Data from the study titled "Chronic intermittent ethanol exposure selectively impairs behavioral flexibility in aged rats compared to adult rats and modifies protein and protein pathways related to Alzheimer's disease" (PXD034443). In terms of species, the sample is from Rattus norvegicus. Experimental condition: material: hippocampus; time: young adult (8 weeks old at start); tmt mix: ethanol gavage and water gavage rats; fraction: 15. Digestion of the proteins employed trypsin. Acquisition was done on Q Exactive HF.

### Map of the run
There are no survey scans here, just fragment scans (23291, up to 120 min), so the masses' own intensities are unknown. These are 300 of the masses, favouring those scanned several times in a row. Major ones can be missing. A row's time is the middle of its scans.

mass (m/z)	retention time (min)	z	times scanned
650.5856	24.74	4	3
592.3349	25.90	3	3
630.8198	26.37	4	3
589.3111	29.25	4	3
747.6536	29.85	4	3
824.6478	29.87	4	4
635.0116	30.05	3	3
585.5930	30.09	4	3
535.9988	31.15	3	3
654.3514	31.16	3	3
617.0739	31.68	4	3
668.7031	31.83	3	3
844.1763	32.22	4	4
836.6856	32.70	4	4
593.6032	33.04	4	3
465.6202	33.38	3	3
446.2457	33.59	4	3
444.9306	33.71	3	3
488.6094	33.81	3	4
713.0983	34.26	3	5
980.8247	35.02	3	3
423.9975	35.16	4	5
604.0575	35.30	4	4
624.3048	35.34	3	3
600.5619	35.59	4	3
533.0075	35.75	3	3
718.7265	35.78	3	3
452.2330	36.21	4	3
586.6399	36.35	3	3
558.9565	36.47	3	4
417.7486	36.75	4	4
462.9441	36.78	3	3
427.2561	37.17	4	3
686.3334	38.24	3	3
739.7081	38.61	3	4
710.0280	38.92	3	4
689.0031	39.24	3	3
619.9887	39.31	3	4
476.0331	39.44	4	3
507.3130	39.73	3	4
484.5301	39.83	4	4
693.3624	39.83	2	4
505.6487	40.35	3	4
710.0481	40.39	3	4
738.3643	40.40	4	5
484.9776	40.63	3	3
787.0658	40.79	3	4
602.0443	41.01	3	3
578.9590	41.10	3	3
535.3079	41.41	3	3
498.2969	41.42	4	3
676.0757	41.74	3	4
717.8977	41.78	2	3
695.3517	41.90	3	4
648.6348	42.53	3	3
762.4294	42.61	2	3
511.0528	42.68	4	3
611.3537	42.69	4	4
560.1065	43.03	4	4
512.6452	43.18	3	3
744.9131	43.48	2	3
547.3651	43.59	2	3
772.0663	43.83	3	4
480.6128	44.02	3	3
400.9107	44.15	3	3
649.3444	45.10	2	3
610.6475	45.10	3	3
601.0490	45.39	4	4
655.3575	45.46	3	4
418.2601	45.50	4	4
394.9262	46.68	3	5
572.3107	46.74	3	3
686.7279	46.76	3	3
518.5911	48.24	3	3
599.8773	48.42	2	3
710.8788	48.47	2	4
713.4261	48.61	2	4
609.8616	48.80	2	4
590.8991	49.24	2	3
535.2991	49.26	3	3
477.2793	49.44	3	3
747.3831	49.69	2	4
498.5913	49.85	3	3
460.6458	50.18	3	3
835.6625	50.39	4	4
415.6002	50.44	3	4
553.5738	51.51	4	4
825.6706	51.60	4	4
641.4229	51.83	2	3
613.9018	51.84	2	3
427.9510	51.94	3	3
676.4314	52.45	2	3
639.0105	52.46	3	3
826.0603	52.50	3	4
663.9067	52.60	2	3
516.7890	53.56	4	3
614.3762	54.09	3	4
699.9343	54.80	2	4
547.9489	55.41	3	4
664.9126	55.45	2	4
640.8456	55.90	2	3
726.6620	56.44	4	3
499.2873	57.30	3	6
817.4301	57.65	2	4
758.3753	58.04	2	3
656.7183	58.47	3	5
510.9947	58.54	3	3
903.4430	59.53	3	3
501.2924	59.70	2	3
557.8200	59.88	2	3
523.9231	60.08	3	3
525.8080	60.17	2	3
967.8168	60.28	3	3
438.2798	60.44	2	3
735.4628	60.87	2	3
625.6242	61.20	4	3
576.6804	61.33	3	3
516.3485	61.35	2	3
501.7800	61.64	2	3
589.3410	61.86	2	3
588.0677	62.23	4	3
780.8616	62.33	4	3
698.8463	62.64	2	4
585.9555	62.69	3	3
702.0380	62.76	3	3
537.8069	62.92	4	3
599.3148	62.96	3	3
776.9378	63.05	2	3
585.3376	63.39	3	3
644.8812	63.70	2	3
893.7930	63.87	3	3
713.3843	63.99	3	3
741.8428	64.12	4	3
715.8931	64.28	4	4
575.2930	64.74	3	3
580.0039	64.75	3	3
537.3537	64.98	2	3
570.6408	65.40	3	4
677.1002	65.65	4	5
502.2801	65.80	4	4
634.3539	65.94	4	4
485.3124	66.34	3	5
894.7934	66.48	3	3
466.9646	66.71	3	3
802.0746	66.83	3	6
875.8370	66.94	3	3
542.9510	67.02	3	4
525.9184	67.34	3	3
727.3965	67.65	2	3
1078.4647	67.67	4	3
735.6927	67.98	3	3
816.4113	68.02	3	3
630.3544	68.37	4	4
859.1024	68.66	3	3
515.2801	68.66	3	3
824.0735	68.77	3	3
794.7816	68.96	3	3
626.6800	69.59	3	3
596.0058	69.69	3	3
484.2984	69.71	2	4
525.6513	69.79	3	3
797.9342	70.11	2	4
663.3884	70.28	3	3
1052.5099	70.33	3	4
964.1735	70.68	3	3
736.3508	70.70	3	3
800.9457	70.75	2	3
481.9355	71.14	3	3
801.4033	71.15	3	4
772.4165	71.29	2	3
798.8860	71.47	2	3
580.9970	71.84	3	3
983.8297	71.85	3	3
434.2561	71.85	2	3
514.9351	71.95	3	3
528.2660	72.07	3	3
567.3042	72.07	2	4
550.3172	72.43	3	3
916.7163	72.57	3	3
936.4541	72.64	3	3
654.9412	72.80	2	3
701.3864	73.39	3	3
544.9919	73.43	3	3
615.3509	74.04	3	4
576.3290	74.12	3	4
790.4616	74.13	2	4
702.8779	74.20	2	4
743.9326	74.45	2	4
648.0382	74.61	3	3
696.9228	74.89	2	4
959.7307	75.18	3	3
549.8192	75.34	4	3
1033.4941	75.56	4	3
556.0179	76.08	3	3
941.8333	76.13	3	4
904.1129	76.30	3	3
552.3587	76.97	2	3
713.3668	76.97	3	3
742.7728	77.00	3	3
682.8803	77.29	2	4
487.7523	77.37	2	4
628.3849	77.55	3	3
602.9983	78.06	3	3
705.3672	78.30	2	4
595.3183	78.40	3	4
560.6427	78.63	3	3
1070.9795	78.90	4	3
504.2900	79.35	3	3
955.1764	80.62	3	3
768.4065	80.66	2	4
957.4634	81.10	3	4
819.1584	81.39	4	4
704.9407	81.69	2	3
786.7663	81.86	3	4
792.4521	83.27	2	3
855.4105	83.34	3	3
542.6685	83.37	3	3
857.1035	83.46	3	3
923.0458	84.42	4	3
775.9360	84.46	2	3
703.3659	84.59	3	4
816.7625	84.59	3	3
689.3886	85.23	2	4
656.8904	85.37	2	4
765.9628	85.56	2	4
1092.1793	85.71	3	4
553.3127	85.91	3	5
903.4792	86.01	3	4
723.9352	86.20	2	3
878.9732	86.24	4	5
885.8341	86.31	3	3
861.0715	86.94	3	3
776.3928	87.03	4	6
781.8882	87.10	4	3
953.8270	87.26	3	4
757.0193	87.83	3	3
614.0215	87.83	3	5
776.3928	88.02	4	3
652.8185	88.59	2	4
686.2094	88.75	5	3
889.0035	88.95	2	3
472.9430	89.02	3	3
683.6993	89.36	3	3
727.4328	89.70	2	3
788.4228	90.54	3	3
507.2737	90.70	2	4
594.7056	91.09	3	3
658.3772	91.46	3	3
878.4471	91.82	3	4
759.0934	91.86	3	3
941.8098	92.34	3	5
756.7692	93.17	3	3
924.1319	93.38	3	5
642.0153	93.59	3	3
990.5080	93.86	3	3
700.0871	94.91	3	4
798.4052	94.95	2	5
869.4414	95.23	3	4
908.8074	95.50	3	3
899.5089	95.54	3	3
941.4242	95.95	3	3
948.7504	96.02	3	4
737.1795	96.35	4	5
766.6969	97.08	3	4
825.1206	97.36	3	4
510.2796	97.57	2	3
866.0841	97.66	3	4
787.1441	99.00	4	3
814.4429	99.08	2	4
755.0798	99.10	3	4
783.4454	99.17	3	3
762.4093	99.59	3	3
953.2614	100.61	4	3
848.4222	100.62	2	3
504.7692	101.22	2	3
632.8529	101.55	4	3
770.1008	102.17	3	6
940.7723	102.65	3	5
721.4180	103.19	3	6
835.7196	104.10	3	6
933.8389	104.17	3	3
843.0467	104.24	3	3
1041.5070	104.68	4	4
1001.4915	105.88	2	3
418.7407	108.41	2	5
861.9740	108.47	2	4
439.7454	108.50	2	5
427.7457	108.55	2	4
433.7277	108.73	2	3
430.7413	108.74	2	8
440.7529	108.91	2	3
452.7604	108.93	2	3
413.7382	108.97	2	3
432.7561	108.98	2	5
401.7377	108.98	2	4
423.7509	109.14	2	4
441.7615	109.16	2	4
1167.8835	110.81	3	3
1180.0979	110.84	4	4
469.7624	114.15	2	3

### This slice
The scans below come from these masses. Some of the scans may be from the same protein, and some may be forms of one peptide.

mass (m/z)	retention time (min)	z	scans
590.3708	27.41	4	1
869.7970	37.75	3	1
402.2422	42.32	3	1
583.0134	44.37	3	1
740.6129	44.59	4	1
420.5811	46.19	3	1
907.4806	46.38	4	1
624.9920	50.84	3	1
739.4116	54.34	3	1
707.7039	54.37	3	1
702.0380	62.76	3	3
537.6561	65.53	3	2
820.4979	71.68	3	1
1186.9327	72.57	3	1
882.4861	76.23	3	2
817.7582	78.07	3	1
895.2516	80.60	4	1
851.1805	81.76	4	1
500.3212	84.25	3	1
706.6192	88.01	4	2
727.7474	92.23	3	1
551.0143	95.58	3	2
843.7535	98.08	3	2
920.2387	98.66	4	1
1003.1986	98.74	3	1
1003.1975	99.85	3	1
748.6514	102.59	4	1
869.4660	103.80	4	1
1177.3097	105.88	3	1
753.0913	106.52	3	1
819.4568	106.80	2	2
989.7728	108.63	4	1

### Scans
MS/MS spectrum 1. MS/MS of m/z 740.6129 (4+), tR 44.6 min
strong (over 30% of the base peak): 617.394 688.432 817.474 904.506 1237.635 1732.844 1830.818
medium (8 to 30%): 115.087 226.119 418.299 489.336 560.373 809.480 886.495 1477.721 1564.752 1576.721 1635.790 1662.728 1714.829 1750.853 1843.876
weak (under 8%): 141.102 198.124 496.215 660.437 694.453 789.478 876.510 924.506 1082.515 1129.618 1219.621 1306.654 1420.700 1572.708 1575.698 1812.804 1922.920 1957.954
Proposed peptide: (tmtpro)-LAAGAESPQPASGNS(ph)PSEDDRSK(tmtpro)
Conf.: 0.98
Ions assigned:
m/z 694.453: y3
m/z 809.480: y4
m/z 924.506: y5
m/z 1237.635: y8
m/z 1575.698: y11
m/z 1662.728: y12
m/z 1830.818: y14
m/z 418.299: b1
m/z 489.336: b2
m/z 560.373: b3
m/z 617.394: b4
m/z 688.432: b5
m/z 817.474: b6
m/z 904.506: b7
m/z 1129.618: b9
m/z 1219.621: y8-H2O
m/z 1306.654: y9-H3PO4
m/z 1420.700: y10-H3PO4
m/z 1477.721: y11-H3PO4
m/z 1564.752: y12-H3PO4
m/z 1635.790: y13-H3PO4
m/z 1732.844: y14-H3PO4
m/z 1812.804: y14-H2O
m/z 1957.954: y16-H3PO4
m/z 886.495: b7-H2O
m/z 660.437: a5
m/z 789.478: a6
m/z 876.510: a7
m/z 198.124: internal-PQ-CO
m/z 226.119: internal-PQ

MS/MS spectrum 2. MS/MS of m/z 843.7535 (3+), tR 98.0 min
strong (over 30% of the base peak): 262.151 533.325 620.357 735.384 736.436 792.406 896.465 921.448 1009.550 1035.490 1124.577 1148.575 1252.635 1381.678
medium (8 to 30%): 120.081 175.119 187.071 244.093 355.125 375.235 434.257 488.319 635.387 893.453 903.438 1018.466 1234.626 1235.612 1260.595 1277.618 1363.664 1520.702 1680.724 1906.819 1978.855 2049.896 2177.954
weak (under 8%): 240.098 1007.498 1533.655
Proposed peptide: (tmtpro)-EVSDGENLEQDLC(cam)TFLISR
Conf.: 0.99
Ions assigned:
m/z 175.119: y1
m/z 262.151: y2
m/z 375.235: y3
m/z 488.319: y4
m/z 635.387: y5
m/z 736.436: y6
m/z 896.465: y7
m/z 1009.550: y8
m/z 1124.577: y9
m/z 1252.635: y10
m/z 1381.678: y11
m/z 434.257: b1
m/z 533.325: b2
m/z 620.357: b3
m/z 735.384: b4
m/z 792.406: b5
m/z 921.448: b6
m/z 1035.490: b7
m/z 1148.575: b8
m/z 1277.618: b9
m/z 1520.702: b11
m/z 1234.626: y10-H2O
m/z 1235.612: y10-NH3
m/z 1363.664: y11-H2O
m/z 903.438: b6-H2O
m/z 1018.466: b7-NH3
m/z 1260.595: b9-NH3
m/z 893.453: a6
m/z 1007.498: a7
m/z 187.071: internal-GE
m/z 244.093: internal-EN
m/z 120.081: Imm-F

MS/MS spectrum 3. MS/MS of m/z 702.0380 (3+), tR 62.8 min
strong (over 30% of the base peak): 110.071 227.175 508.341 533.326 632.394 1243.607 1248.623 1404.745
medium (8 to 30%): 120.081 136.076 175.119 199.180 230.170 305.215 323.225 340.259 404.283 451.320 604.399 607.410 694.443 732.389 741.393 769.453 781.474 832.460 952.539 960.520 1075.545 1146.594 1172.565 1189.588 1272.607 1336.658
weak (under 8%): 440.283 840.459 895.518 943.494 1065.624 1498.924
Proposed peptide: (tmtpro)-VEVHFNDQVEEVSIR
Conf.: 0.90
Ions assigned:
m/z 175.119: y1
m/z 732.389: y6
m/z 404.283: b1
m/z 533.326: b2
m/z 632.394: b3
m/z 769.453: b4
m/z 604.399: a3
m/z 110.071: Imm-H
m/z 120.081: Imm-F
m/z 305.215: cleaved tag

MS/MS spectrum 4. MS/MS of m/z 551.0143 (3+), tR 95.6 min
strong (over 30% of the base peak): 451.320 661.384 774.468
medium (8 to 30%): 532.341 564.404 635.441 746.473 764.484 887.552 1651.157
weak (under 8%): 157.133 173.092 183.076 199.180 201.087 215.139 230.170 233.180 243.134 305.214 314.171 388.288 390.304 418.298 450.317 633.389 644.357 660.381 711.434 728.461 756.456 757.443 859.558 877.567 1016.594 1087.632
Proposed peptide: (tmtpro)-LNELLEAIK(tmtpro)
Conf.: 0.99
Ions assigned:
m/z 451.320: y1
m/z 564.404: y2
m/z 635.441: y3
m/z 764.484: y4
m/z 877.567: y5
m/z 418.298: b1
m/z 532.341: b2
m/z 661.384: b3
m/z 774.468: b4
m/z 887.552: b5
m/z 1016.594: b6
m/z 1087.632: b7
m/z 746.473: y4-H2O
m/z 859.558: y5-H2O
m/z 644.357: b3-NH3
m/z 756.456: b4-H2O
m/z 757.443: b4-NH3
m/z 390.304: a1
m/z 633.389: a3
m/z 173.092: internal-EA-CO
m/z 183.076: internal-EA-H2O
m/z 201.087: internal-EA
m/z 215.139: internal-EL-CO
m/z 243.134: internal-EL
m/z 314.171: internal-LEA
m/z 305.214: cleaved tag

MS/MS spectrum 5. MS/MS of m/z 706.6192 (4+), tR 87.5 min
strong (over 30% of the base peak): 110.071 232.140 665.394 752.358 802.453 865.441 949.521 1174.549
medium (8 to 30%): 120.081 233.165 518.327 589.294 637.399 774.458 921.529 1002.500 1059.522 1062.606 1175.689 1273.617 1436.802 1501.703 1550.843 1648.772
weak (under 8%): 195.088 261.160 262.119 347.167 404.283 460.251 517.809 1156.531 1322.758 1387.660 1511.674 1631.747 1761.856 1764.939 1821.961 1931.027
Proposed peptide: (tmtpro)-VNFHFILFNNVDGHLYELDGR
Conf.: 0.99
Ions assigned:
m/z 232.140: y2
m/z 347.167: y3
m/z 460.251: y4
m/z 589.294: y5
m/z 752.358: y6
m/z 865.441: y7
m/z 1002.500: y8
m/z 1059.522: y9
m/z 1174.549: y10
m/z 1273.617: y11
m/z 1387.660: y12
m/z 1501.703: y13
m/z 1648.772: y14
m/z 1761.856: y15
m/z 404.283: b1
m/z 518.327: b2
m/z 665.394: b3
m/z 802.453: b4
m/z 949.521: b5
m/z 1062.606: b6
m/z 1175.689: b7
m/z 1322.758: b8
m/z 1436.802: b9
m/z 1550.843: b10
m/z 1764.939: b12
m/z 1821.961: b13
m/z 1156.531: y10-H2O
m/z 1631.747: y14-NH3
m/z 637.399: a3
m/z 774.458: a4
m/z 921.529: a5
m/z 195.088: internal-GH
m/z 233.165: internal-FI-CO
m/z 261.160: internal-FI
m/z 262.119: internal-NF
m/z 110.071: Imm-H
m/z 120.081: Imm-F

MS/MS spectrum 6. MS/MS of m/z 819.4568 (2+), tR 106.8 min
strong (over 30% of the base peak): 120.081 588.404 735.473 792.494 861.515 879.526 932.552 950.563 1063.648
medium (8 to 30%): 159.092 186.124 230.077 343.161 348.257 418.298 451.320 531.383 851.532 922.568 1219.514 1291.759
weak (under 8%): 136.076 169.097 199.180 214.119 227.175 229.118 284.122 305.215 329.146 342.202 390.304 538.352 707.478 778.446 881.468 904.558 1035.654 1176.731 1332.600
Proposed peptide: (tmtpro)-LLGFGSALLDNVD
Conf.: 0.99
Ions assigned:
m/z 418.298: b1
m/z 531.383: b2
m/z 588.404: b3
m/z 735.473: b4
m/z 792.494: b5
m/z 879.526: b6
m/z 950.563: b7
m/z 1063.648: b8
m/z 1176.731: b9
m/z 1291.759: b10
m/z 329.146: y3-H2O
m/z 861.515: b6-H2O
m/z 932.552: b7-H2O
m/z 390.304: a1
m/z 707.478: a4
m/z 851.532: a6
m/z 922.568: a7
m/z 1035.654: a8
m/z 186.124: internal-NV-CO
m/z 199.180: internal-LL-CO
m/z 214.119: internal-NV
m/z 227.175: internal-LL
m/z 229.118: internal-LD
m/z 230.077: internal-DN
m/z 342.202: internal-LLD
m/z 343.161: internal-LDN
m/z 120.081: Imm-F
m/z 305.215: cleaved tag

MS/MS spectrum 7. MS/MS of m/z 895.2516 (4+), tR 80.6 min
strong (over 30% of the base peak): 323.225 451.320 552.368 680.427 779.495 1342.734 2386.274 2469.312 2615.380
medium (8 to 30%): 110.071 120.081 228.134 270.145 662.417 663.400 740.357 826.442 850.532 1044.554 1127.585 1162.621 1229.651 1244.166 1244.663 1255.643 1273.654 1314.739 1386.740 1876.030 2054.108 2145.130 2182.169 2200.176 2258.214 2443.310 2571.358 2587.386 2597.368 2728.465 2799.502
Proposed peptide: (tmtpro)-TSVQFQSFLPTVVHPGDLQTQLAVQTK(tmtpro)
Conf.: 0.99
Ions assigned:
m/z 451.320: y1
m/z 552.368: y2
m/z 680.427: y3
m/z 779.495: y4
m/z 850.532: y5
m/z 1229.651: b8
m/z 1342.734: b9
m/z 1876.030: b14
m/z 2145.130: b17
m/z 2258.214: b18
m/z 2386.274: b19
m/z 1244.166: b20++
m/z 2615.380: b21
m/z 2728.465: b22
m/z 2799.502: b23
m/z 662.417: y3-H2O
m/z 663.400: y3-NH3
m/z 2469.312: b20-H2O
m/z 2597.368: b21-H2O
m/z 1314.739: a9
m/z 2587.386: a21
m/z 228.134: internal-VQ
m/z 110.071: Imm-H
m/z 120.081: Imm-F
m/z 1244.663: b20++ isotope

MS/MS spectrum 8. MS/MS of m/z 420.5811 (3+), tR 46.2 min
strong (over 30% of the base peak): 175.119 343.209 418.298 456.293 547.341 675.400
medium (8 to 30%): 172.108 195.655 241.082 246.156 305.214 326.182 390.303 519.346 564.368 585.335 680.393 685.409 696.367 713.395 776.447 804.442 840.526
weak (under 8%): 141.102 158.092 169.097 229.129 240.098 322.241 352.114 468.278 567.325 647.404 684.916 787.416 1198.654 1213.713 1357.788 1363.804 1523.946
Proposed peptide: (tmtpro)-IEQELPAR
Conf.: 0.99
Ions assigned:
m/z 175.119: y1
m/z 246.156: y2
m/z 343.209: y3
m/z 172.108: y3++
m/z 456.293: y4
m/z 585.335: y5
m/z 713.395: y6
m/z 418.298: b1
m/z 547.341: b2
m/z 675.400: b3
m/z 804.442: b4
m/z 158.092: y1-NH3
m/z 229.129: y2-NH3
m/z 326.182: y3-NH3
m/z 567.325: y5-H2O
m/z 696.367: y6-NH3
m/z 787.416: b4-NH3
m/z 390.303: a1
m/z 519.346: a2
m/z 647.404: a3
m/z 776.447: a4
m/z 141.102: internal-PA-CO
m/z 169.097: internal-PA
m/z 305.214: cleaved tag

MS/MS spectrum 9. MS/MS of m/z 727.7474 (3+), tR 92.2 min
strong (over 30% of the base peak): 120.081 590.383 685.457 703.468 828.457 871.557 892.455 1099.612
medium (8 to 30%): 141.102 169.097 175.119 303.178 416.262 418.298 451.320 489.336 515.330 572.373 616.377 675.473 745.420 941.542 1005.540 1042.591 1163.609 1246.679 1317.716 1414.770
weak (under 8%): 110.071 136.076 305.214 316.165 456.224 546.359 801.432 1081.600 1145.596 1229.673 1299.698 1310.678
Proposed peptide: (tmtpro)-IATIPAFGTIM(ox)ETVIQR
Conf.: 0.99
Ions assigned:
m/z 175.119: y1
m/z 303.178: y2
m/z 416.262: y3
m/z 515.330: y4
m/z 616.377: y5
m/z 745.420: y6
m/z 892.455: y7
m/z 1005.540: y8
m/z 1163.609: y10
m/z 1310.678: y11
m/z 418.298: b1
m/z 489.336: b2
m/z 590.383: b3
m/z 703.468: b4
m/z 871.557: b6
m/z 828.457: y7-CH4SO
m/z 941.542: y8-CH4SO
m/z 1042.591: y9-CH4SO
m/z 1099.612: y10-CH4SO
m/z 1145.596: y10-H2O
m/z 1246.679: y11-CH4SO
m/z 1317.716: y12-CH4SO
m/z 1414.770: y13-CH4SO
m/z 572.373: b3-H2O
m/z 685.457: b4-H2O
m/z 675.473: a4
m/z 141.102: internal-PA-CO
m/z 169.097: internal-PA
m/z 316.165: internal-PAF
m/z 120.081: Imm-F
m/z 305.214: cleaved tag

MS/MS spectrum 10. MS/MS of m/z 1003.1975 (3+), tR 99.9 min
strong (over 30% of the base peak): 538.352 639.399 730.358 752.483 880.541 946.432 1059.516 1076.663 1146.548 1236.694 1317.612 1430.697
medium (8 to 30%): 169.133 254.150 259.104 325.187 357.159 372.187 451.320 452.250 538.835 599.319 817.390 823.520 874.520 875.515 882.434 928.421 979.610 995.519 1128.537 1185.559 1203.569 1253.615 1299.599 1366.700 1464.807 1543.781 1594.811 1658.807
Proposed peptide: (tmtpro)-M(ox)FMSELSGNIIDIC(cam)PVGALTSK(tmtpro)
Conf.: 0.95
Ions assigned:
m/z 451.320: y1
m/z 538.352: y2
m/z 639.399: y3
m/z 752.483: y4
m/z 823.520: y5
m/z 880.541: y6
m/z 979.610: y7
m/z 1076.663: y8
m/z 538.835: y8++
m/z 1236.694: y9
m/z 1464.807: y11
m/z 452.250: b1
m/z 599.319: b2
m/z 730.358: b3
m/z 817.390: b4
m/z 946.432: b5
m/z 1059.516: b6
m/z 1146.548: b7
m/z 1203.569: b8
m/z 1317.612: b9
m/z 1430.697: b10
m/z 1543.781: b11
m/z 1658.807: b12
m/z 882.434: b5-CH4SO
m/z 928.421: b5-H2O
m/z 995.519: b6-CH4SO
m/z 1128.537: b7-H2O
m/z 1185.559: b8-H2O
m/z 1253.615: b9-CH4SO
m/z 1299.599: b9-H2O
m/z 1366.700: b10-CH4SO
m/z 1594.811: b12-CH4SO
m/z 254.150: internal-PVG
m/z 259.104: internal-SGN
m/z 325.187: internal-PVGA
m/z 357.159: internal-C(cam)PV
m/z 372.187: internal-LSGN

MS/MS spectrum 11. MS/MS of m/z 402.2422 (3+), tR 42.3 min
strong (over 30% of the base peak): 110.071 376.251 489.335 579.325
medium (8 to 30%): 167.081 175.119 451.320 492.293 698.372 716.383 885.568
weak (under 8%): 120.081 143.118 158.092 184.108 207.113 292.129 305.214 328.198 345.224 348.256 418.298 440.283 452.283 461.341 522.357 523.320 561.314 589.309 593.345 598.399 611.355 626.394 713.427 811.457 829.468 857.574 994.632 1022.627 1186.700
Proposed peptide: (tmtpro)-ALHSFGIR
Conf.: 0.99
Ions assigned:
m/z 175.119: y1
m/z 345.224: y3
m/z 492.293: y4
m/z 579.325: y5
m/z 716.383: y6
m/z 829.468: y7
m/z 376.251: b1
m/z 489.335: b2
m/z 626.394: b3
m/z 713.427: b4
m/z 158.092: y1-NH3
m/z 328.198: y3-NH3
m/z 561.314: y5-H2O
m/z 698.372: y6-H2O
m/z 811.457: y7-H2O
m/z 348.256: a1
m/z 461.341: a2
m/z 598.399: a3
m/z 292.129: internal-SFG
m/z 110.071: Imm-H
m/z 120.081: Imm-F
m/z 305.214: cleaved tag

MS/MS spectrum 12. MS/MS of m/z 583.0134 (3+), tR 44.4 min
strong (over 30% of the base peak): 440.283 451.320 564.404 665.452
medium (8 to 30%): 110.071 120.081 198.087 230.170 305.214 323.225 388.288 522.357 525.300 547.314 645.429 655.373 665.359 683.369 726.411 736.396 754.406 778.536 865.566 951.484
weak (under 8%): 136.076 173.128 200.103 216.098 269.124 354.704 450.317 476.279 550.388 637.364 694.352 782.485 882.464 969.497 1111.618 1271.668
Proposed peptide: (tmtpro)-YGGTAQSLTLK(tmtpro)
Conf.: 0.99
Ions assigned:
m/z 451.320: y1
m/z 564.404: y2
m/z 665.452: y3
m/z 778.536: y4
m/z 865.566: y5
m/z 525.300: b2
m/z 683.369: b4
m/z 754.406: b5
m/z 882.464: b6
m/z 969.497: b7
m/z 665.359: b4-H2O
m/z 736.396: b5-H2O
m/z 951.484: b7-H2O
m/z 440.283: a1
m/z 655.373: a4
m/z 726.411: a5
m/z 198.087: internal-QS-H2O
m/z 200.103: internal-AQ
m/z 216.098: internal-QS
m/z 136.076: Imm-Y
m/z 305.214: cleaved tag

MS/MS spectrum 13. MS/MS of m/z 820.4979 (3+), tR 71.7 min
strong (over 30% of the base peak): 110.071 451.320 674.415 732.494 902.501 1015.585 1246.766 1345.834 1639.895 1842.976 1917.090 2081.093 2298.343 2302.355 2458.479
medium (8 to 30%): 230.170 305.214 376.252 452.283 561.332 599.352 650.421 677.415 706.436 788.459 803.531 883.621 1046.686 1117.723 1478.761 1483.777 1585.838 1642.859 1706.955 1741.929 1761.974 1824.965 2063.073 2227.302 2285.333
Proposed peptide: (tmtpro)-AANLNNLVVEAYK(tmtpro)K(tmtpro)
Conf.: 0.99
Ions assigned:
m/z 451.320: y1
m/z 883.621: y2
m/z 1046.686: y3
m/z 1117.723: y4
m/z 1246.766: y5
m/z 1345.834: y6
m/z 376.252: b1
m/z 561.332: b3
m/z 674.415: b4
m/z 788.459: b5
m/z 902.501: b6
m/z 1015.585: b7
m/z 305.214: cleaved tag

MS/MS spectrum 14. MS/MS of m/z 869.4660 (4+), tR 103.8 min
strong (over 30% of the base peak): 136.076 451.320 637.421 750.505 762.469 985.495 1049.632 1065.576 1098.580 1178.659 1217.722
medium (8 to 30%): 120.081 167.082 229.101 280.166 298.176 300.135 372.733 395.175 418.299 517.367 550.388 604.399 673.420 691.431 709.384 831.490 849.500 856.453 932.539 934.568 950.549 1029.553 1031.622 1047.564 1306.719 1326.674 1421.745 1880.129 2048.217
Proposed peptide: (tmtpro)-IVSSASTDLQDYTYYFVPAPW(ox)LSVK(tmtpro)
Conf.: 0.60
Alternative assignments: (tmtpro)-IVSSASTDLQDYTYYFVPAP(ox)WLSVK(tmtpro), probability 0.15; other, probability 0.25
The doubt is over which residue is modified.
Ions assigned for the first candidate:
m/z 451.320: y1
m/z 550.388: y2
m/z 637.421: y3
m/z 750.505: y4
m/z 1049.632: y6
m/z 1217.722: y8
m/z 418.299: b1
m/z 517.367: b2
m/z 604.399: b3
m/z 691.431: b4
m/z 762.469: b5
m/z 849.500: b6
m/z 950.549: b7
m/z 1065.576: b8
m/z 1178.659: b9
m/z 1306.719: b10
m/z 1421.745: b11
m/z 934.568: y5-H2O
m/z 1031.622: y6-H2O
m/z 673.420: b4-H2O
m/z 831.490: b6-H2O
m/z 932.539: b7-H2O
m/z 1047.564: b8-H2O
m/z 300.135: internal-PW(ox)
m/z 120.081: Imm-F
m/z 136.076: Imm-Y

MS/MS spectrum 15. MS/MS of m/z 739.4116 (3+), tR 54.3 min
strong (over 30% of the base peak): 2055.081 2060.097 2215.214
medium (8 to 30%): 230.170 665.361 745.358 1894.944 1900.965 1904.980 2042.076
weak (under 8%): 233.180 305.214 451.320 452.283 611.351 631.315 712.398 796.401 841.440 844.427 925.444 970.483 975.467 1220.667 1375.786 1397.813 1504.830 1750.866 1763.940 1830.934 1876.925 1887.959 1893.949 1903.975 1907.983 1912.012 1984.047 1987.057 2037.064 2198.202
Proposed peptide: (tmtpro)-FTFNK(tmtpro)EETC(cam)K(tmtpro)
Conf.: 0.90
Ions assigned:
m/z 451.320: y1
m/z 611.351: y2
m/z 712.398: y3
m/z 841.440: y4
m/z 970.483: y5
m/z 452.283: b1
m/z 1375.786: b6
m/z 1504.830: b7
m/z 305.214: cleaved tag

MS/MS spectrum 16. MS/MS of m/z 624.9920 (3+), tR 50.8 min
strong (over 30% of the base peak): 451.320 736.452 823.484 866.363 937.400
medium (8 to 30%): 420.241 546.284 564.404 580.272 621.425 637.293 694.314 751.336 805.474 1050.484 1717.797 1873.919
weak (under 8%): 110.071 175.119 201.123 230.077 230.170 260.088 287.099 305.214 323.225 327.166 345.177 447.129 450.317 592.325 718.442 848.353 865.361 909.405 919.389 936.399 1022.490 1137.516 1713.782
Proposed peptide: (tmtpro)-DC(cam)GGGDALSN(deam)GIK(tmtpro)
Conf.: 0.99
Ions assigned:
m/z 451.320: y1
m/z 564.404: y2
m/z 621.425: y3
m/z 736.452: y4
m/z 823.484: y5
m/z 420.241: b1
m/z 580.272: b2
m/z 637.293: b3
m/z 694.314: b4
m/z 751.336: b5
m/z 866.363: b6
m/z 937.400: b7
m/z 1050.484: b8
m/z 1137.516: b9
m/z 718.442: y4-H2O
m/z 805.474: y5-H2O
m/z 848.353: b6-H2O
m/z 919.389: b7-H2O
m/z 909.405: a7
m/z 1022.490: a8
m/z 201.123: internal-LS
m/z 230.077: internal-GGD
m/z 260.088: internal-SN(deam)G
m/z 287.099: internal-GGGD
m/z 305.214: cleaved tag

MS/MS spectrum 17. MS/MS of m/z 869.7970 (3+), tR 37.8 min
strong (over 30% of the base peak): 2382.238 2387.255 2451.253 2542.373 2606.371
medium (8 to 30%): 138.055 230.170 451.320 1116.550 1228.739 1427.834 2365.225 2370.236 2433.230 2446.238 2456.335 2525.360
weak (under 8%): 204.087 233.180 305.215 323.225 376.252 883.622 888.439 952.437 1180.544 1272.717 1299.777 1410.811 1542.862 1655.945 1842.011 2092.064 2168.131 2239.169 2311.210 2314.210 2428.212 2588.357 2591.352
Proposed peptide: (tmtpro)-AM(ox)ENGEIDQASEEK(tmtpro)K(tmtpro)
Conf.: 0.99
Ions assigned:
m/z 451.320: y1
m/z 883.622: y2
m/z 1228.739: y5
m/z 1299.777: y6
m/z 1427.834: y7
m/z 1542.862: y8
m/z 1655.945: y9
m/z 1842.011: y11
m/z 376.252: b1
m/z 952.437: b6
m/z 1180.544: b8
m/z 1410.811: y7-NH3
m/z 2168.131: y14-CH4SO
m/z 888.439: b6-CH4SO
m/z 1116.550: b8-CH4SO
m/z 305.215: cleaved tag

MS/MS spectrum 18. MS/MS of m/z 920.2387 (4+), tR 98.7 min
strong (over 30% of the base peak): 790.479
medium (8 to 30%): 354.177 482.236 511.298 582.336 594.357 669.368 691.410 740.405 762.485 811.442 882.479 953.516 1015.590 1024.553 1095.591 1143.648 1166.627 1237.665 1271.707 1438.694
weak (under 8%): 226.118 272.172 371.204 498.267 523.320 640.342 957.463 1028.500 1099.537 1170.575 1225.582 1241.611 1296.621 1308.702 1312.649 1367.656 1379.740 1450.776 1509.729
Proposed peptide: (tmtpro)-FAAPVPGAQQPSASASTAAAAAAAAAAAAAAAASAPAAPR
Conf.: 0.99
Ions assigned:
m/z 272.172: y2
m/z 511.298: y5
m/z 582.336: y6
m/z 669.368: y7
m/z 740.405: y8
m/z 811.442: y9
m/z 882.479: y10
m/z 953.516: y11
m/z 1024.553: y12
m/z 1095.591: y13
m/z 1166.627: y14
m/z 1237.665: y15
m/z 1308.702: y16
m/z 1379.740: y17
m/z 1450.776: y18
m/z 523.320: b2
m/z 594.357: b3
m/z 691.410: b4
m/z 790.479: b5
m/z 1015.590: b8
m/z 1143.648: b9
m/z 1271.707: b10
m/z 762.485: a5
m/z 226.118: internal-QP
m/z 354.177: internal-QQP
m/z 482.236: internal-PGAQQ

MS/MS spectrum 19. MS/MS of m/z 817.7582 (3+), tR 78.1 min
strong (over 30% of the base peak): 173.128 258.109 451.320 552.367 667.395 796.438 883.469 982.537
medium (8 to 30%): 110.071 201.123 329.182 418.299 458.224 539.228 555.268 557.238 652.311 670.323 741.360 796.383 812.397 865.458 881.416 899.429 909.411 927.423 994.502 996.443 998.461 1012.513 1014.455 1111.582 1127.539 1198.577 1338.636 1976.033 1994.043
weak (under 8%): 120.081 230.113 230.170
Proposed peptide: TVQEPPGSMSIAASLVSEDTK(tmtpro)
Conf.: 0.99
Ions assigned:
m/z 451.320: y1
m/z 552.367: y2
m/z 667.395: y3
m/z 796.438: y4
m/z 883.469: y5
m/z 982.537: y6
m/z 1994.043: y17
m/z 201.123: b2
m/z 329.182: b3
m/z 458.224: b4
m/z 796.383: b8
m/z 927.423: b9
m/z 1014.455: b10
m/z 1127.539: b11
m/z 1198.577: b12
m/z 865.458: y5-H2O
m/z 1976.033: y17-H2O
m/z 909.411: b9-H2O
m/z 996.443: b10-H2O
m/z 1338.636: b14-H2O
m/z 173.128: a2
m/z 899.429: a9
m/z 230.113: internal-AAS
m/z 258.109: internal-QE
m/z 557.238: internal-PPGSMS

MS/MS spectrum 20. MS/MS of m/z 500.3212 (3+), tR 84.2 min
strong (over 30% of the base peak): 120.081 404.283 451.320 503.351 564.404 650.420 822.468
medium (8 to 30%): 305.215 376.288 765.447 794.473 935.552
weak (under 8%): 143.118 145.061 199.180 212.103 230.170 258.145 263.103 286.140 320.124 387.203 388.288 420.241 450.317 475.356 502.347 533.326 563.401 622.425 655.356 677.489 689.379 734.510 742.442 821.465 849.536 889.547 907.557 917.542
Proposed peptide: (tmtpro)-VVFN(deam)GLLK(tmtpro)
Conf.: 0.99
Ions assigned:
m/z 451.320: y1
m/z 564.404: y2
m/z 677.489: y3
m/z 734.510: y4
m/z 849.536: y5
m/z 404.283: b1
m/z 503.351: b2
m/z 650.420: b3
m/z 765.447: b4
m/z 822.468: b5
m/z 935.552: b6
m/z 917.542: b6-H2O
m/z 376.288: a1
m/z 475.356: a2
m/z 622.425: a3
m/z 794.473: a5
m/z 907.557: a6
m/z 263.103: internal-FN(deam)
m/z 286.140: internal-N(deam)GL
m/z 320.124: internal-FN(deam)G
m/z 120.081: Imm-F
m/z 305.215: cleaved tag

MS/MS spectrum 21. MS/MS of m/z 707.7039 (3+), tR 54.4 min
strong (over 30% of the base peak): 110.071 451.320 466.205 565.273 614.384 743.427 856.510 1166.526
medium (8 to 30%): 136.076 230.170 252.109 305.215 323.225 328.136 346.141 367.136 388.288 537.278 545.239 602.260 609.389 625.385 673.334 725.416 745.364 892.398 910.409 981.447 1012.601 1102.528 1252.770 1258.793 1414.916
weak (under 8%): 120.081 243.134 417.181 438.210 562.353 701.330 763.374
Proposed peptide: unknown

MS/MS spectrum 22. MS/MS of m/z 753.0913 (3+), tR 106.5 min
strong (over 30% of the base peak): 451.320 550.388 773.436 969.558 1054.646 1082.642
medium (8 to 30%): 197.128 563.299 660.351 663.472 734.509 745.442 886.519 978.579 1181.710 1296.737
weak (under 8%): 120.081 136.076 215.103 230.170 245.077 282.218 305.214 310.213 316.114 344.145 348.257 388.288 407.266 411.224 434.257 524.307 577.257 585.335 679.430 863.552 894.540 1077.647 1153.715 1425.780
Proposed peptide: (tmtpro)-EEPILT(ph)LVDEAIVK(tmtpro)
Conf.: 0.99
Ions assigned:
m/z 451.320: y1
m/z 550.388: y2
m/z 663.472: y3
m/z 734.509: y4
m/z 863.552: y5
m/z 978.579: y6
m/z 1077.647: y7
m/z 434.257: b1
m/z 563.299: b2
m/z 660.351: b3
m/z 773.436: b4
m/z 886.519: b5
m/z 969.558: b6-H3PO4
m/z 1082.642: b7-H3PO4
m/z 1181.710: b8-H3PO4
m/z 1296.737: b9-H3PO4
m/z 1425.780: b10-H3PO4
m/z 745.442: a4
m/z 215.103: internal-VD
m/z 245.077: internal-DE
m/z 316.114: internal-DEA
m/z 344.145: internal-VDE
m/z 305.214: cleaved tag

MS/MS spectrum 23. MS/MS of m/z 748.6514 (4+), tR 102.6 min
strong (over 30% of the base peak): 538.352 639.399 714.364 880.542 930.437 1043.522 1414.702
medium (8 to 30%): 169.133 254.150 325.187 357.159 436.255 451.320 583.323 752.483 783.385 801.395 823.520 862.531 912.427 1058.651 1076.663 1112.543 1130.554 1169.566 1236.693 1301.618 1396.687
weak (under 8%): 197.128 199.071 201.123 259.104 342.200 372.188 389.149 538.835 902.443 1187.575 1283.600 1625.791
Relative to scan 10, this peptide measures about 15.99 Da lighter. Recurring here: scan 10's y2, y3, y4, y5, y6, y8, y8++ and y9. Shifted by that mass: that scan's b1 to 436.255, b2 to 583.323, b3 to 714.364, b4 to 801.395, b5 to 930.437.
Proposed peptide: (tmtpro)-MFMSELSGNIIDIC(cam)PVGALTSK(tmtpro)
Conf.: 0.99
Ions assigned:
m/z 451.320: y1
m/z 538.352: y2
m/z 639.399: y3
m/z 752.483: y4
m/z 823.520: y5
m/z 880.542: y6
m/z 1076.663: y8
m/z 538.835: y8++
m/z 1236.693: y9
m/z 436.255: b1
m/z 583.323: b2
m/z 714.364: b3
m/z 801.395: b4
m/z 930.437: b5
m/z 1043.522: b6
m/z 1130.554: b7
m/z 1187.575: b8
m/z 1301.618: b9
m/z 1414.702: b10
m/z 862.531: y6-H2O
m/z 1058.651: y8-H2O
m/z 783.385: b4-H2O
m/z 912.427: b5-H2O
m/z 1112.543: b7-H2O
m/z 1169.566: b8-H2O
m/z 1283.600: b9-H2O
m/z 1396.687: b10-H2O
m/z 1625.791: b12-NH3
m/z 902.443: a5
m/z 169.133: internal-PV-CO
m/z 197.128: internal-PV
m/z 201.123: internal-LS
m/z 254.150: internal-PVG
m/z 259.104: internal-SGN
m/z 325.187: internal-PVGA
m/z 342.200: internal-IID
m/z 357.159: internal-C(cam)PV
m/z 372.188: internal-LSGN
m/z 389.149: internal-DIC(cam)

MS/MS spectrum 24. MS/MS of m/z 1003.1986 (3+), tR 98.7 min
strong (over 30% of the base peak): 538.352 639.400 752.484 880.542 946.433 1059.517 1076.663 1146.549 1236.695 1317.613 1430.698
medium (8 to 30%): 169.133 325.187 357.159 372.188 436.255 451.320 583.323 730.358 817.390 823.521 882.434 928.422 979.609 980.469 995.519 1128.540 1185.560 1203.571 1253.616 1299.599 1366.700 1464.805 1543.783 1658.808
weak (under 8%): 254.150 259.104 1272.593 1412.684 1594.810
The same precursor as scan 10. A modification may sit on another residue here, which would move the fragments between the two sites. The peaks in common include that scan's y3, y4, y5, y6, y7, y8, y9 and y11.
Proposed peptide: (tmtpro)-MFM(ox)SELSGNIIDIC(cam)PVGALTSK(tmtpro)
Conf.: 0.99
Ions assigned:
m/z 451.320: y1
m/z 538.352: y2
m/z 639.400: y3
m/z 752.484: y4
m/z 823.521: y5
m/z 880.542: y6
m/z 979.609: y7
m/z 1076.663: y8
m/z 1236.695: y9
m/z 1464.805: y11
m/z 436.255: b1
m/z 583.323: b2
m/z 730.358: b3
m/z 817.390: b4
m/z 946.433: b5
m/z 1059.517: b6
m/z 1146.549: b7
m/z 1203.571: b8
m/z 1317.613: b9
m/z 1430.698: b10
m/z 1543.783: b11
m/z 1658.808: b12
m/z 882.434: b5-CH4SO
m/z 928.422: b5-H2O
m/z 995.519: b6-CH4SO
m/z 1128.540: b7-H2O
m/z 1185.560: b8-H2O
m/z 1253.616: b9-CH4SO
m/z 1299.599: b9-H2O
m/z 1366.700: b10-CH4SO
m/z 1412.684: b10-H2O
m/z 1594.810: b12-CH4SO
m/z 254.150: internal-PVG
m/z 259.104: internal-SGN
m/z 325.187: internal-PVGA
m/z 357.159: internal-C(cam)PV
m/z 372.188: internal-LSGN

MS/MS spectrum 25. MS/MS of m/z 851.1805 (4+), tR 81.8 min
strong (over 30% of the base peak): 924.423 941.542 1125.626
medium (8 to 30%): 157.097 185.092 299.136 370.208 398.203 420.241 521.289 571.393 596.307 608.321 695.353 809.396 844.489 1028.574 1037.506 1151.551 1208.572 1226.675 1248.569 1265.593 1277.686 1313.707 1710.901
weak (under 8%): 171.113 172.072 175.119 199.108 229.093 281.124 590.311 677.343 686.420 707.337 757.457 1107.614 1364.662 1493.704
Proposed peptide: (tmtpro)-DTSSNDINGGVEPTPSNVSTPSPSADLLGLR
Conf.: 0.99
Ions assigned:
m/z 175.119: y1
m/z 571.393: y5
m/z 686.420: y6
m/z 757.457: y7
m/z 844.489: y8
m/z 941.542: y9
m/z 1028.574: y10
m/z 1125.626: y11
m/z 1226.675: y12
m/z 1313.707: y13
m/z 1710.901: y17
m/z 420.241: b1
m/z 521.289: b2
m/z 608.321: b3
m/z 695.353: b4
m/z 809.396: b5
m/z 924.423: b6
m/z 1037.506: b7
m/z 1151.551: b8
m/z 1208.572: b9
m/z 1265.593: b10
m/z 1364.662: b11
m/z 1493.704: b12
m/z 1107.614: y11-H2O
m/z 590.311: b3-H2O
m/z 677.343: b4-H2O
m/z 1248.569: b10-NH3
m/z 157.097: internal-GV
m/z 171.113: internal-LG
m/z 172.072: internal-NG
m/z 185.092: internal-PS
m/z 199.108: internal-PT
m/z 229.093: internal-NGG
m/z 281.124: internal-PSN-H2O
m/z 299.136: internal-PSN
m/z 398.203: internal-PSNV
m/z 596.307: internal-PTPSNV

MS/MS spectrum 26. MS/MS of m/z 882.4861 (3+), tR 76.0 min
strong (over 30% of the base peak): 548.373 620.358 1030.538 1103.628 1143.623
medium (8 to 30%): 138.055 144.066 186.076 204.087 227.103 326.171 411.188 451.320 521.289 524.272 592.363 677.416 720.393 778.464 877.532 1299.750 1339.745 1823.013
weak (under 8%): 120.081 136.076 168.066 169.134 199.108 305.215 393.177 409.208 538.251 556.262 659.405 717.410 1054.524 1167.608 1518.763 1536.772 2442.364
Proposed peptide: (tmtpro)-SEVPPTDIPVPEVTEPK(tmtpro) + O-linked sugar of composition HexNAc1 (+203.079 Da) (site open)
Conf.: 0.90
Ions assigned:
m/z 451.320: y1
m/z 548.373: y2
m/z 677.416: y3
m/z 778.464: y4
m/z 877.532: y5
m/z 1103.628: y7
m/z 1299.750: y9
m/z 1823.013: y14
m/z 521.289: b2
m/z 620.358: b3
m/z 717.410: b4
m/z 1030.538: b7
m/z 1143.623: b8
m/z 1339.745: b10
m/z 659.405: y3-H2O
m/z 592.363: a3
m/z 138.055: HexNAc fragment oxonium
m/z 144.066: HexNAc fragment oxonium
m/z 168.066: HexNAc-2H2O oxonium
m/z 186.076: HexNAc-H2O oxonium
m/z 204.087: HexNAc oxonium
m/z 2442.364: Y0
m/z 199.108: internal-PT
m/z 227.103: internal-PE
m/z 326.171: internal-EVP
m/z 411.188: internal-PPTD
m/z 524.272: internal-PPTDI
m/z 556.262: internal-PEVTE
m/z 305.215: cleaved tag

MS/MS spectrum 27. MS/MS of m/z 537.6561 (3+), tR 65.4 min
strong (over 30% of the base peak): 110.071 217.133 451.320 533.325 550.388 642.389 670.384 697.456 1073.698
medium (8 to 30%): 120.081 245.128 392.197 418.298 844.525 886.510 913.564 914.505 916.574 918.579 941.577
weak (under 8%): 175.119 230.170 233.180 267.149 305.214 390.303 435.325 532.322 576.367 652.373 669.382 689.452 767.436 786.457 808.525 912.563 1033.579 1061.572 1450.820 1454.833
Proposed peptide: (tmtpro)-LDHPFFVK(tmtpro)
Conf.: 0.99
Ions assigned:
m/z 451.320: y1
m/z 550.388: y2
m/z 697.456: y3
m/z 844.525: y4
m/z 941.577: y5
m/z 418.298: b1
m/z 533.325: b2
m/z 670.384: b3
m/z 767.436: b4
m/z 914.505: b5
m/z 1061.572: b6
m/z 652.373: b3-H2O
m/z 390.303: a1
m/z 642.389: a3
m/z 886.510: a5
m/z 1033.579: a6
m/z 217.133: internal-PF-CO
m/z 245.128: internal-PF
m/z 392.197: internal-PFF
m/z 110.071: Imm-H
m/z 120.081: Imm-F
m/z 305.214: cleaved tag

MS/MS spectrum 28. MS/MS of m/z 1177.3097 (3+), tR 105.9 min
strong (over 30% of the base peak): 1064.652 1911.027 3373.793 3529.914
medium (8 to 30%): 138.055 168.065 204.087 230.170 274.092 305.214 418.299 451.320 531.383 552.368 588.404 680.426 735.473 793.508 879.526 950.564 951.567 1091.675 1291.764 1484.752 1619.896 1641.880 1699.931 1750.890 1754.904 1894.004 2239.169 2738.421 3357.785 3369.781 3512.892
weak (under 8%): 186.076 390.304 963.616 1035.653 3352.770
Against scan 6, the neutral mass is about 1892.01 Da heavier. Shared peaks include scan 6's b1, b2, b3, b4, b6, b7 and b10.
Proposed peptide: (tmtpro)-LLGFGSALLDNVDPNPENFVGAGIIQTK(tmtpro) plus a sodium ion in place of a proton (+21.982 Da), site not determined
Conf.: 0.90
Ions assigned:
m/z 451.320: y1
m/z 552.368: y2
m/z 680.426: y3
m/z 793.508: y4
m/z 963.616: y6
m/z 1091.675: y8
m/z 1699.931: y13
m/z 1911.027: y15
m/z 2239.169: y18
m/z 2738.421: y23
m/z 418.299: b1
m/z 531.383: b2
m/z 588.404: b3
m/z 735.473: b4
m/z 879.526: b6
m/z 950.564: b7
m/z 1291.764: b10
m/z 1619.896: b13
m/z 1894.004: y15-NH3
m/z 390.304: a1
m/z 3529.914: prec
m/z 305.214: cleaved tag

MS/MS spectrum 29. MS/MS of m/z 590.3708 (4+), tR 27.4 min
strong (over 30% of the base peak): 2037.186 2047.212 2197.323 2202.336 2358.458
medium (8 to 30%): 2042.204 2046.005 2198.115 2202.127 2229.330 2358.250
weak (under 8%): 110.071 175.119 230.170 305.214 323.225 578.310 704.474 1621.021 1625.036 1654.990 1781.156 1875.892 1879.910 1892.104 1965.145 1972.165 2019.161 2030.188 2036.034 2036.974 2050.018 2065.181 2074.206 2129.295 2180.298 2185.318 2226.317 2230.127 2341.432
Proposed peptide: (tmtpro)-SADK(tmtpro)K(tmtpro)PDRPK(tmtpro)
Conf.: 0.60
Alternative assignments: other, probability 0.40
Ions assigned:
m/z 704.474: y3
m/z 1781.156: y7
m/z 578.310: b3
m/z 1654.990: b7
m/z 2358.458: prec
m/z 305.214: cleaved tag

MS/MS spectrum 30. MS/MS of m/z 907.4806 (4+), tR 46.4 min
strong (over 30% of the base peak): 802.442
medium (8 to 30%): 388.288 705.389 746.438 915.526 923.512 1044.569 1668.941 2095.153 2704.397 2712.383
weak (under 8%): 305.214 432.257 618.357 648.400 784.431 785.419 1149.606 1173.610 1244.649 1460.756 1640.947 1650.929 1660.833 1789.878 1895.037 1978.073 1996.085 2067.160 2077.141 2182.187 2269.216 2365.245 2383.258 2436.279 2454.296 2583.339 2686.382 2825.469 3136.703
Proposed peptide: SSTSQK(tmtpro)PESK(tmtpro)PETVSSNAEEIPSSVVASR
Conf.: 0.99
Ions assigned:
m/z 432.257: y4
m/z 618.357: y6
m/z 705.389: y7
m/z 802.442: y8
m/z 915.526: y9
m/z 1044.569: y10
m/z 1173.610: y11
m/z 1244.649: y12
m/z 2704.397: y23
m/z 3136.703: y24
m/z 923.512: b6
m/z 1149.606: b8
m/z 1668.941: b10
m/z 1895.037: b12
m/z 1996.085: b13
m/z 2095.153: b14
m/z 2182.187: b15
m/z 2269.216: b16
m/z 2383.258: b17
m/z 2454.296: b18
m/z 2583.339: b19
m/z 2712.383: b20
m/z 2825.469: b21
m/z 784.431: y8-H2O
m/z 785.419: y8-NH3
m/z 2686.382: y23-H2O
m/z 1650.929: b10-H2O
m/z 1978.073: b13-H2O
m/z 2077.141: b14-H2O
m/z 2365.245: b17-H2O
m/z 2436.279: b18-H2O
m/z 1640.947: a10
m/z 2067.160: a14
m/z 648.400: internal-SQK(tmtpro)
m/z 746.438: internal-K(tmtpro)PES
m/z 305.214: cleaved tag

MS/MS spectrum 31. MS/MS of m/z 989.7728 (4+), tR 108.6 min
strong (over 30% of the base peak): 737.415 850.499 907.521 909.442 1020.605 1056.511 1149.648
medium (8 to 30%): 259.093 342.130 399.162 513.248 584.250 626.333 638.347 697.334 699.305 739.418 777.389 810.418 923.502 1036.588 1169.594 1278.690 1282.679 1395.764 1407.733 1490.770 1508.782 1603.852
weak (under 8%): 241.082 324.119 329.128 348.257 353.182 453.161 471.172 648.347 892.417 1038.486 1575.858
Proposed peptide: (tmtpro)-FADVLGLEEETLGSVPSPAC(cam)ALLLLFPLTAQHEN
Conf.: 0.90
Ions assigned:
m/z 399.162: y3
m/z 699.305: y6
m/z 909.442: y8
m/z 1056.511: y9
m/z 1169.594: y10
m/z 1282.679: y11
m/z 1395.764: y12
m/z 638.347: b3
m/z 737.415: b4
m/z 850.499: b5
m/z 907.521: b6
m/z 1020.605: b7
m/z 1149.648: b8
m/z 1278.690: b9
m/z 1407.733: b10
m/z 1508.782: b11
m/z 892.417: y8-NH3
m/z 1490.770: b11-H2O
m/z 1603.852: b12-H2O
m/z 241.082: internal-EE-H2O
m/z 259.093: internal-EE
m/z 329.128: internal-PAC(cam)
m/z 353.182: internal-PSPA
m/z 513.248: internal-PAC(cam)AL
m/z 584.250: internal-PSPAC(cam)A
m/z 626.333: internal-PAC(cam)ALL
m/z 648.347: internal-PLTAQH

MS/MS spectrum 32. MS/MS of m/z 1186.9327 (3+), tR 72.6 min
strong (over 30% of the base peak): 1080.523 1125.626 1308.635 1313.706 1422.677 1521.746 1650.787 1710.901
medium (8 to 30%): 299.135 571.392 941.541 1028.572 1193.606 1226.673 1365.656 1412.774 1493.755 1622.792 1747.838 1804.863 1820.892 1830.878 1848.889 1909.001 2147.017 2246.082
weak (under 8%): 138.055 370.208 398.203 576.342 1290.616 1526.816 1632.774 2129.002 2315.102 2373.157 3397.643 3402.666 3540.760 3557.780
Relative to scan 25, the neutral mass is about 157.08 Da heavier. Shared peaks include that scan's y5, y9, y10, y11, y12, y13 and y17. Moved by the same mass: that scan's b8 to 1308.635 (b9 here), b9 to 1365.656 (b10 here), b10 to 1422.677 (b11 here), b11 to 1521.746 (b12 here), b12 to 1650.787 (b13 here).
Proposed peptide: (tmtpro)-RDTSSNDIN(deam)GGVEPTPSNVSTPSPSADLLGLR
Conf.: 0.99
Ions assigned:
m/z 571.392: y5
m/z 941.541: y9
m/z 1028.572: y10
m/z 1125.626: y11
m/z 1226.673: y12
m/z 1313.706: y13
m/z 1412.774: y14
m/z 1526.816: y15
m/z 1710.901: y17
m/z 1909.001: y19
m/z 576.342: b2
m/z 1080.523: b7
m/z 1193.606: b8
m/z 1308.635: b9
m/z 1365.656: b10
m/z 1422.677: b11
m/z 1521.746: b12
m/z 1650.787: b13
m/z 1747.838: b14
m/z 1848.889: b15
m/z 2147.017: b18
m/z 2246.082: b19
m/z 1290.616: b9-H2O
m/z 1632.774: b13-H2O
m/z 1830.878: b15-H2O
m/z 2129.002: b18-H2O
m/z 2315.102: b20-H2O
m/z 1493.755: a12
m/z 1622.792: a13
m/z 1820.892: a15
m/z 299.135: internal-PSN
m/z 398.203: internal-PSNV

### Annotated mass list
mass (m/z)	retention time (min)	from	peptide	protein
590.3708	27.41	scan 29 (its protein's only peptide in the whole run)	(tmtpro)-SADK(tmtpro)K(tmtpro)PDRPK(tmtpro) (uncertain)	Phf3, if the peptide is right (rests on one peptide)
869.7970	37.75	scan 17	(tmtpro)-AM(ox)ENGEIDQASEEK(tmtpro)K(tmtpro)	Osbpl1a
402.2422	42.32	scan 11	(tmtpro)-ALHSFGIR	Tbcel
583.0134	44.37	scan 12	(tmtpro)-YGGTAQSLTLK(tmtpro)	Ap2a1
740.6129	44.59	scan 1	(tmtpro)-LAAGAESPQPASGNS(ph)PSEDDRSK(tmtpro)	Prkce
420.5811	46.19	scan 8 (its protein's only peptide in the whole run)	(tmtpro)-IEQELPAR	Nptxr (rests on one peptide)
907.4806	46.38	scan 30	SSTSQK(tmtpro)PESK(tmtpro)PETVSSNAEEIPSSVVASR	Ophn1
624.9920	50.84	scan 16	(tmtpro)-DC(cam)GGGDALSN(deam)GIK(tmtpro)	Osbpl1a
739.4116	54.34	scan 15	(tmtpro)-FTFNK(tmtpro)EETC(cam)K(tmtpro)	Tm9sf2
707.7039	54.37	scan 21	no label	-
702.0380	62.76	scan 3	(tmtpro)-VEVHFNDQVEEVSIR	Tbcel
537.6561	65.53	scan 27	(tmtpro)-LDHPFFVK(tmtpro)	Pdpk1
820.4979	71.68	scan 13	(tmtpro)-AANLNNLVVEAYK(tmtpro)K(tmtpro)	Itgb8
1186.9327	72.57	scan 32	(tmtpro)-RDTSSNDIN(deam)GGVEPTPSNVSTPSPSADLLGLR	Ap2a1
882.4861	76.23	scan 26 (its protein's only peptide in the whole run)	(tmtpro)-SEVPPTDIPVPEVTEPK(tmtpro), carrying O-linked sugar of composition HexNAc1 (+203.079 Da) at an undetermined site	Prkcsh (rests on one peptide)
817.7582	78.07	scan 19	TVQEPPGSMSIAASLVSEDTK(tmtpro)	Relch
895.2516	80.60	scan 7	(tmtpro)-TSVQFQSFLPTVVHPGDLQTQLAVQTK(tmtpro)	Ap2a1
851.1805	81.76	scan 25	(tmtpro)-DTSSNDINGGVEPTPSNVSTPSPSADLLGLR	Ap2a1
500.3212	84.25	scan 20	(tmtpro)-VVFN(deam)GLLK(tmtpro)	Prkce
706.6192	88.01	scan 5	(tmtpro)-VNFHFILFNNVDGHLYELDGR	Uchl1
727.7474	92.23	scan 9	(tmtpro)-IATIPAFGTIM(ox)ETVIQR	Relch
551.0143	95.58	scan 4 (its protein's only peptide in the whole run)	(tmtpro)-LNELLEAIK(tmtpro)	Asap1 (rests on one peptide)
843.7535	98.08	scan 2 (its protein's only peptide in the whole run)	(tmtpro)-EVSDGENLEQDLC(cam)TFLISR	Pik3c3 (rests on one peptide)
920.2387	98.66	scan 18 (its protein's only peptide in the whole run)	(tmtpro)-FAAPVPGAQQPSASASTAAAAAAAAAAAAAAAASAPAAPR	Znrf2 (rests on one peptide)
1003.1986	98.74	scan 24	(tmtpro)-MFM(ox)SELSGNIIDIC(cam)PVGALTSK(tmtpro)	Ndufs1
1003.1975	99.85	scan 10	(tmtpro)-M(ox)FMSELSGNIIDIC(cam)PVGALTSK(tmtpro)	Ndufs1
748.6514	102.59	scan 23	(tmtpro)-MFMSELSGNIIDIC(cam)PVGALTSK(tmtpro)	Ndufs1
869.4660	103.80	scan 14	(tmtpro)-IVSSASTDLQDYTYYFVPAPW(ox)LSVK(tmtpro) (uncertain)	Ap2a1, if the peptide is right
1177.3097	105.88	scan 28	(tmtpro)-LLGFGSALLDNVDPNPENFVGAGIIQTK(tmtpro) and a sodium ion in place of a proton (+21.982 Da), position not fixed by the fragments	Ap2a1
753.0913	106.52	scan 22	(tmtpro)-EEPILT(ph)LVDEAIVK(tmtpro)	Prkce
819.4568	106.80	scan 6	(tmtpro)-LLGFGSALLDNVD	Ap2a1
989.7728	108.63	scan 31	(tmtpro)-FADVLGLEEETLGSVPSPAC(cam)ALLLLFPLTAQHEN	Uchl1

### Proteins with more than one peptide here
- Scans 1, 20 and 22: 3 peptides of Protein kinase C epsilon type (Prkce, P09216). These scans cover residues 2-9, 323-345 and 705-718 of its 737 residues.
- Scans 3 and 11: 2 peptides of Tubulin-specific chaperone cofactor E-like protein (Tbcel, Q5PQJ7). These scans cover residues 346-360 and 405-412 of its 424 residues.
- Scans 5 and 31: 2 peptides of Ubiquitin carboxyl-terminal hydrolase isozyme L1 (Uchl1, Q00981). These scans cover residues 28-61 and 158-178 of its 223 residues.
- Scans 6, 7, 12, 25, 28 and 32: 6 peptides of AP-2 complex subunit alpha (Ap2a1, D3ZUY8). These scans cover residues 633-664, 784-810, 846-856 and 908-935 of its 977 residues. Scan 14 may belong here too.
- Scans 9 and 19: 2 peptides of RAB11-binding protein RELCH (Relch, A0A8I5ZRA1). These scans cover residues 1031-1047 and 1181-1201 of its 1226 residues.
- Scans 16 and 17: 2 peptides of Oxysterol-binding protein-related protein 1 (Osbpl1a, Q8K4M9). These scans cover residues 519-531 and 880-894 of its 950 residues.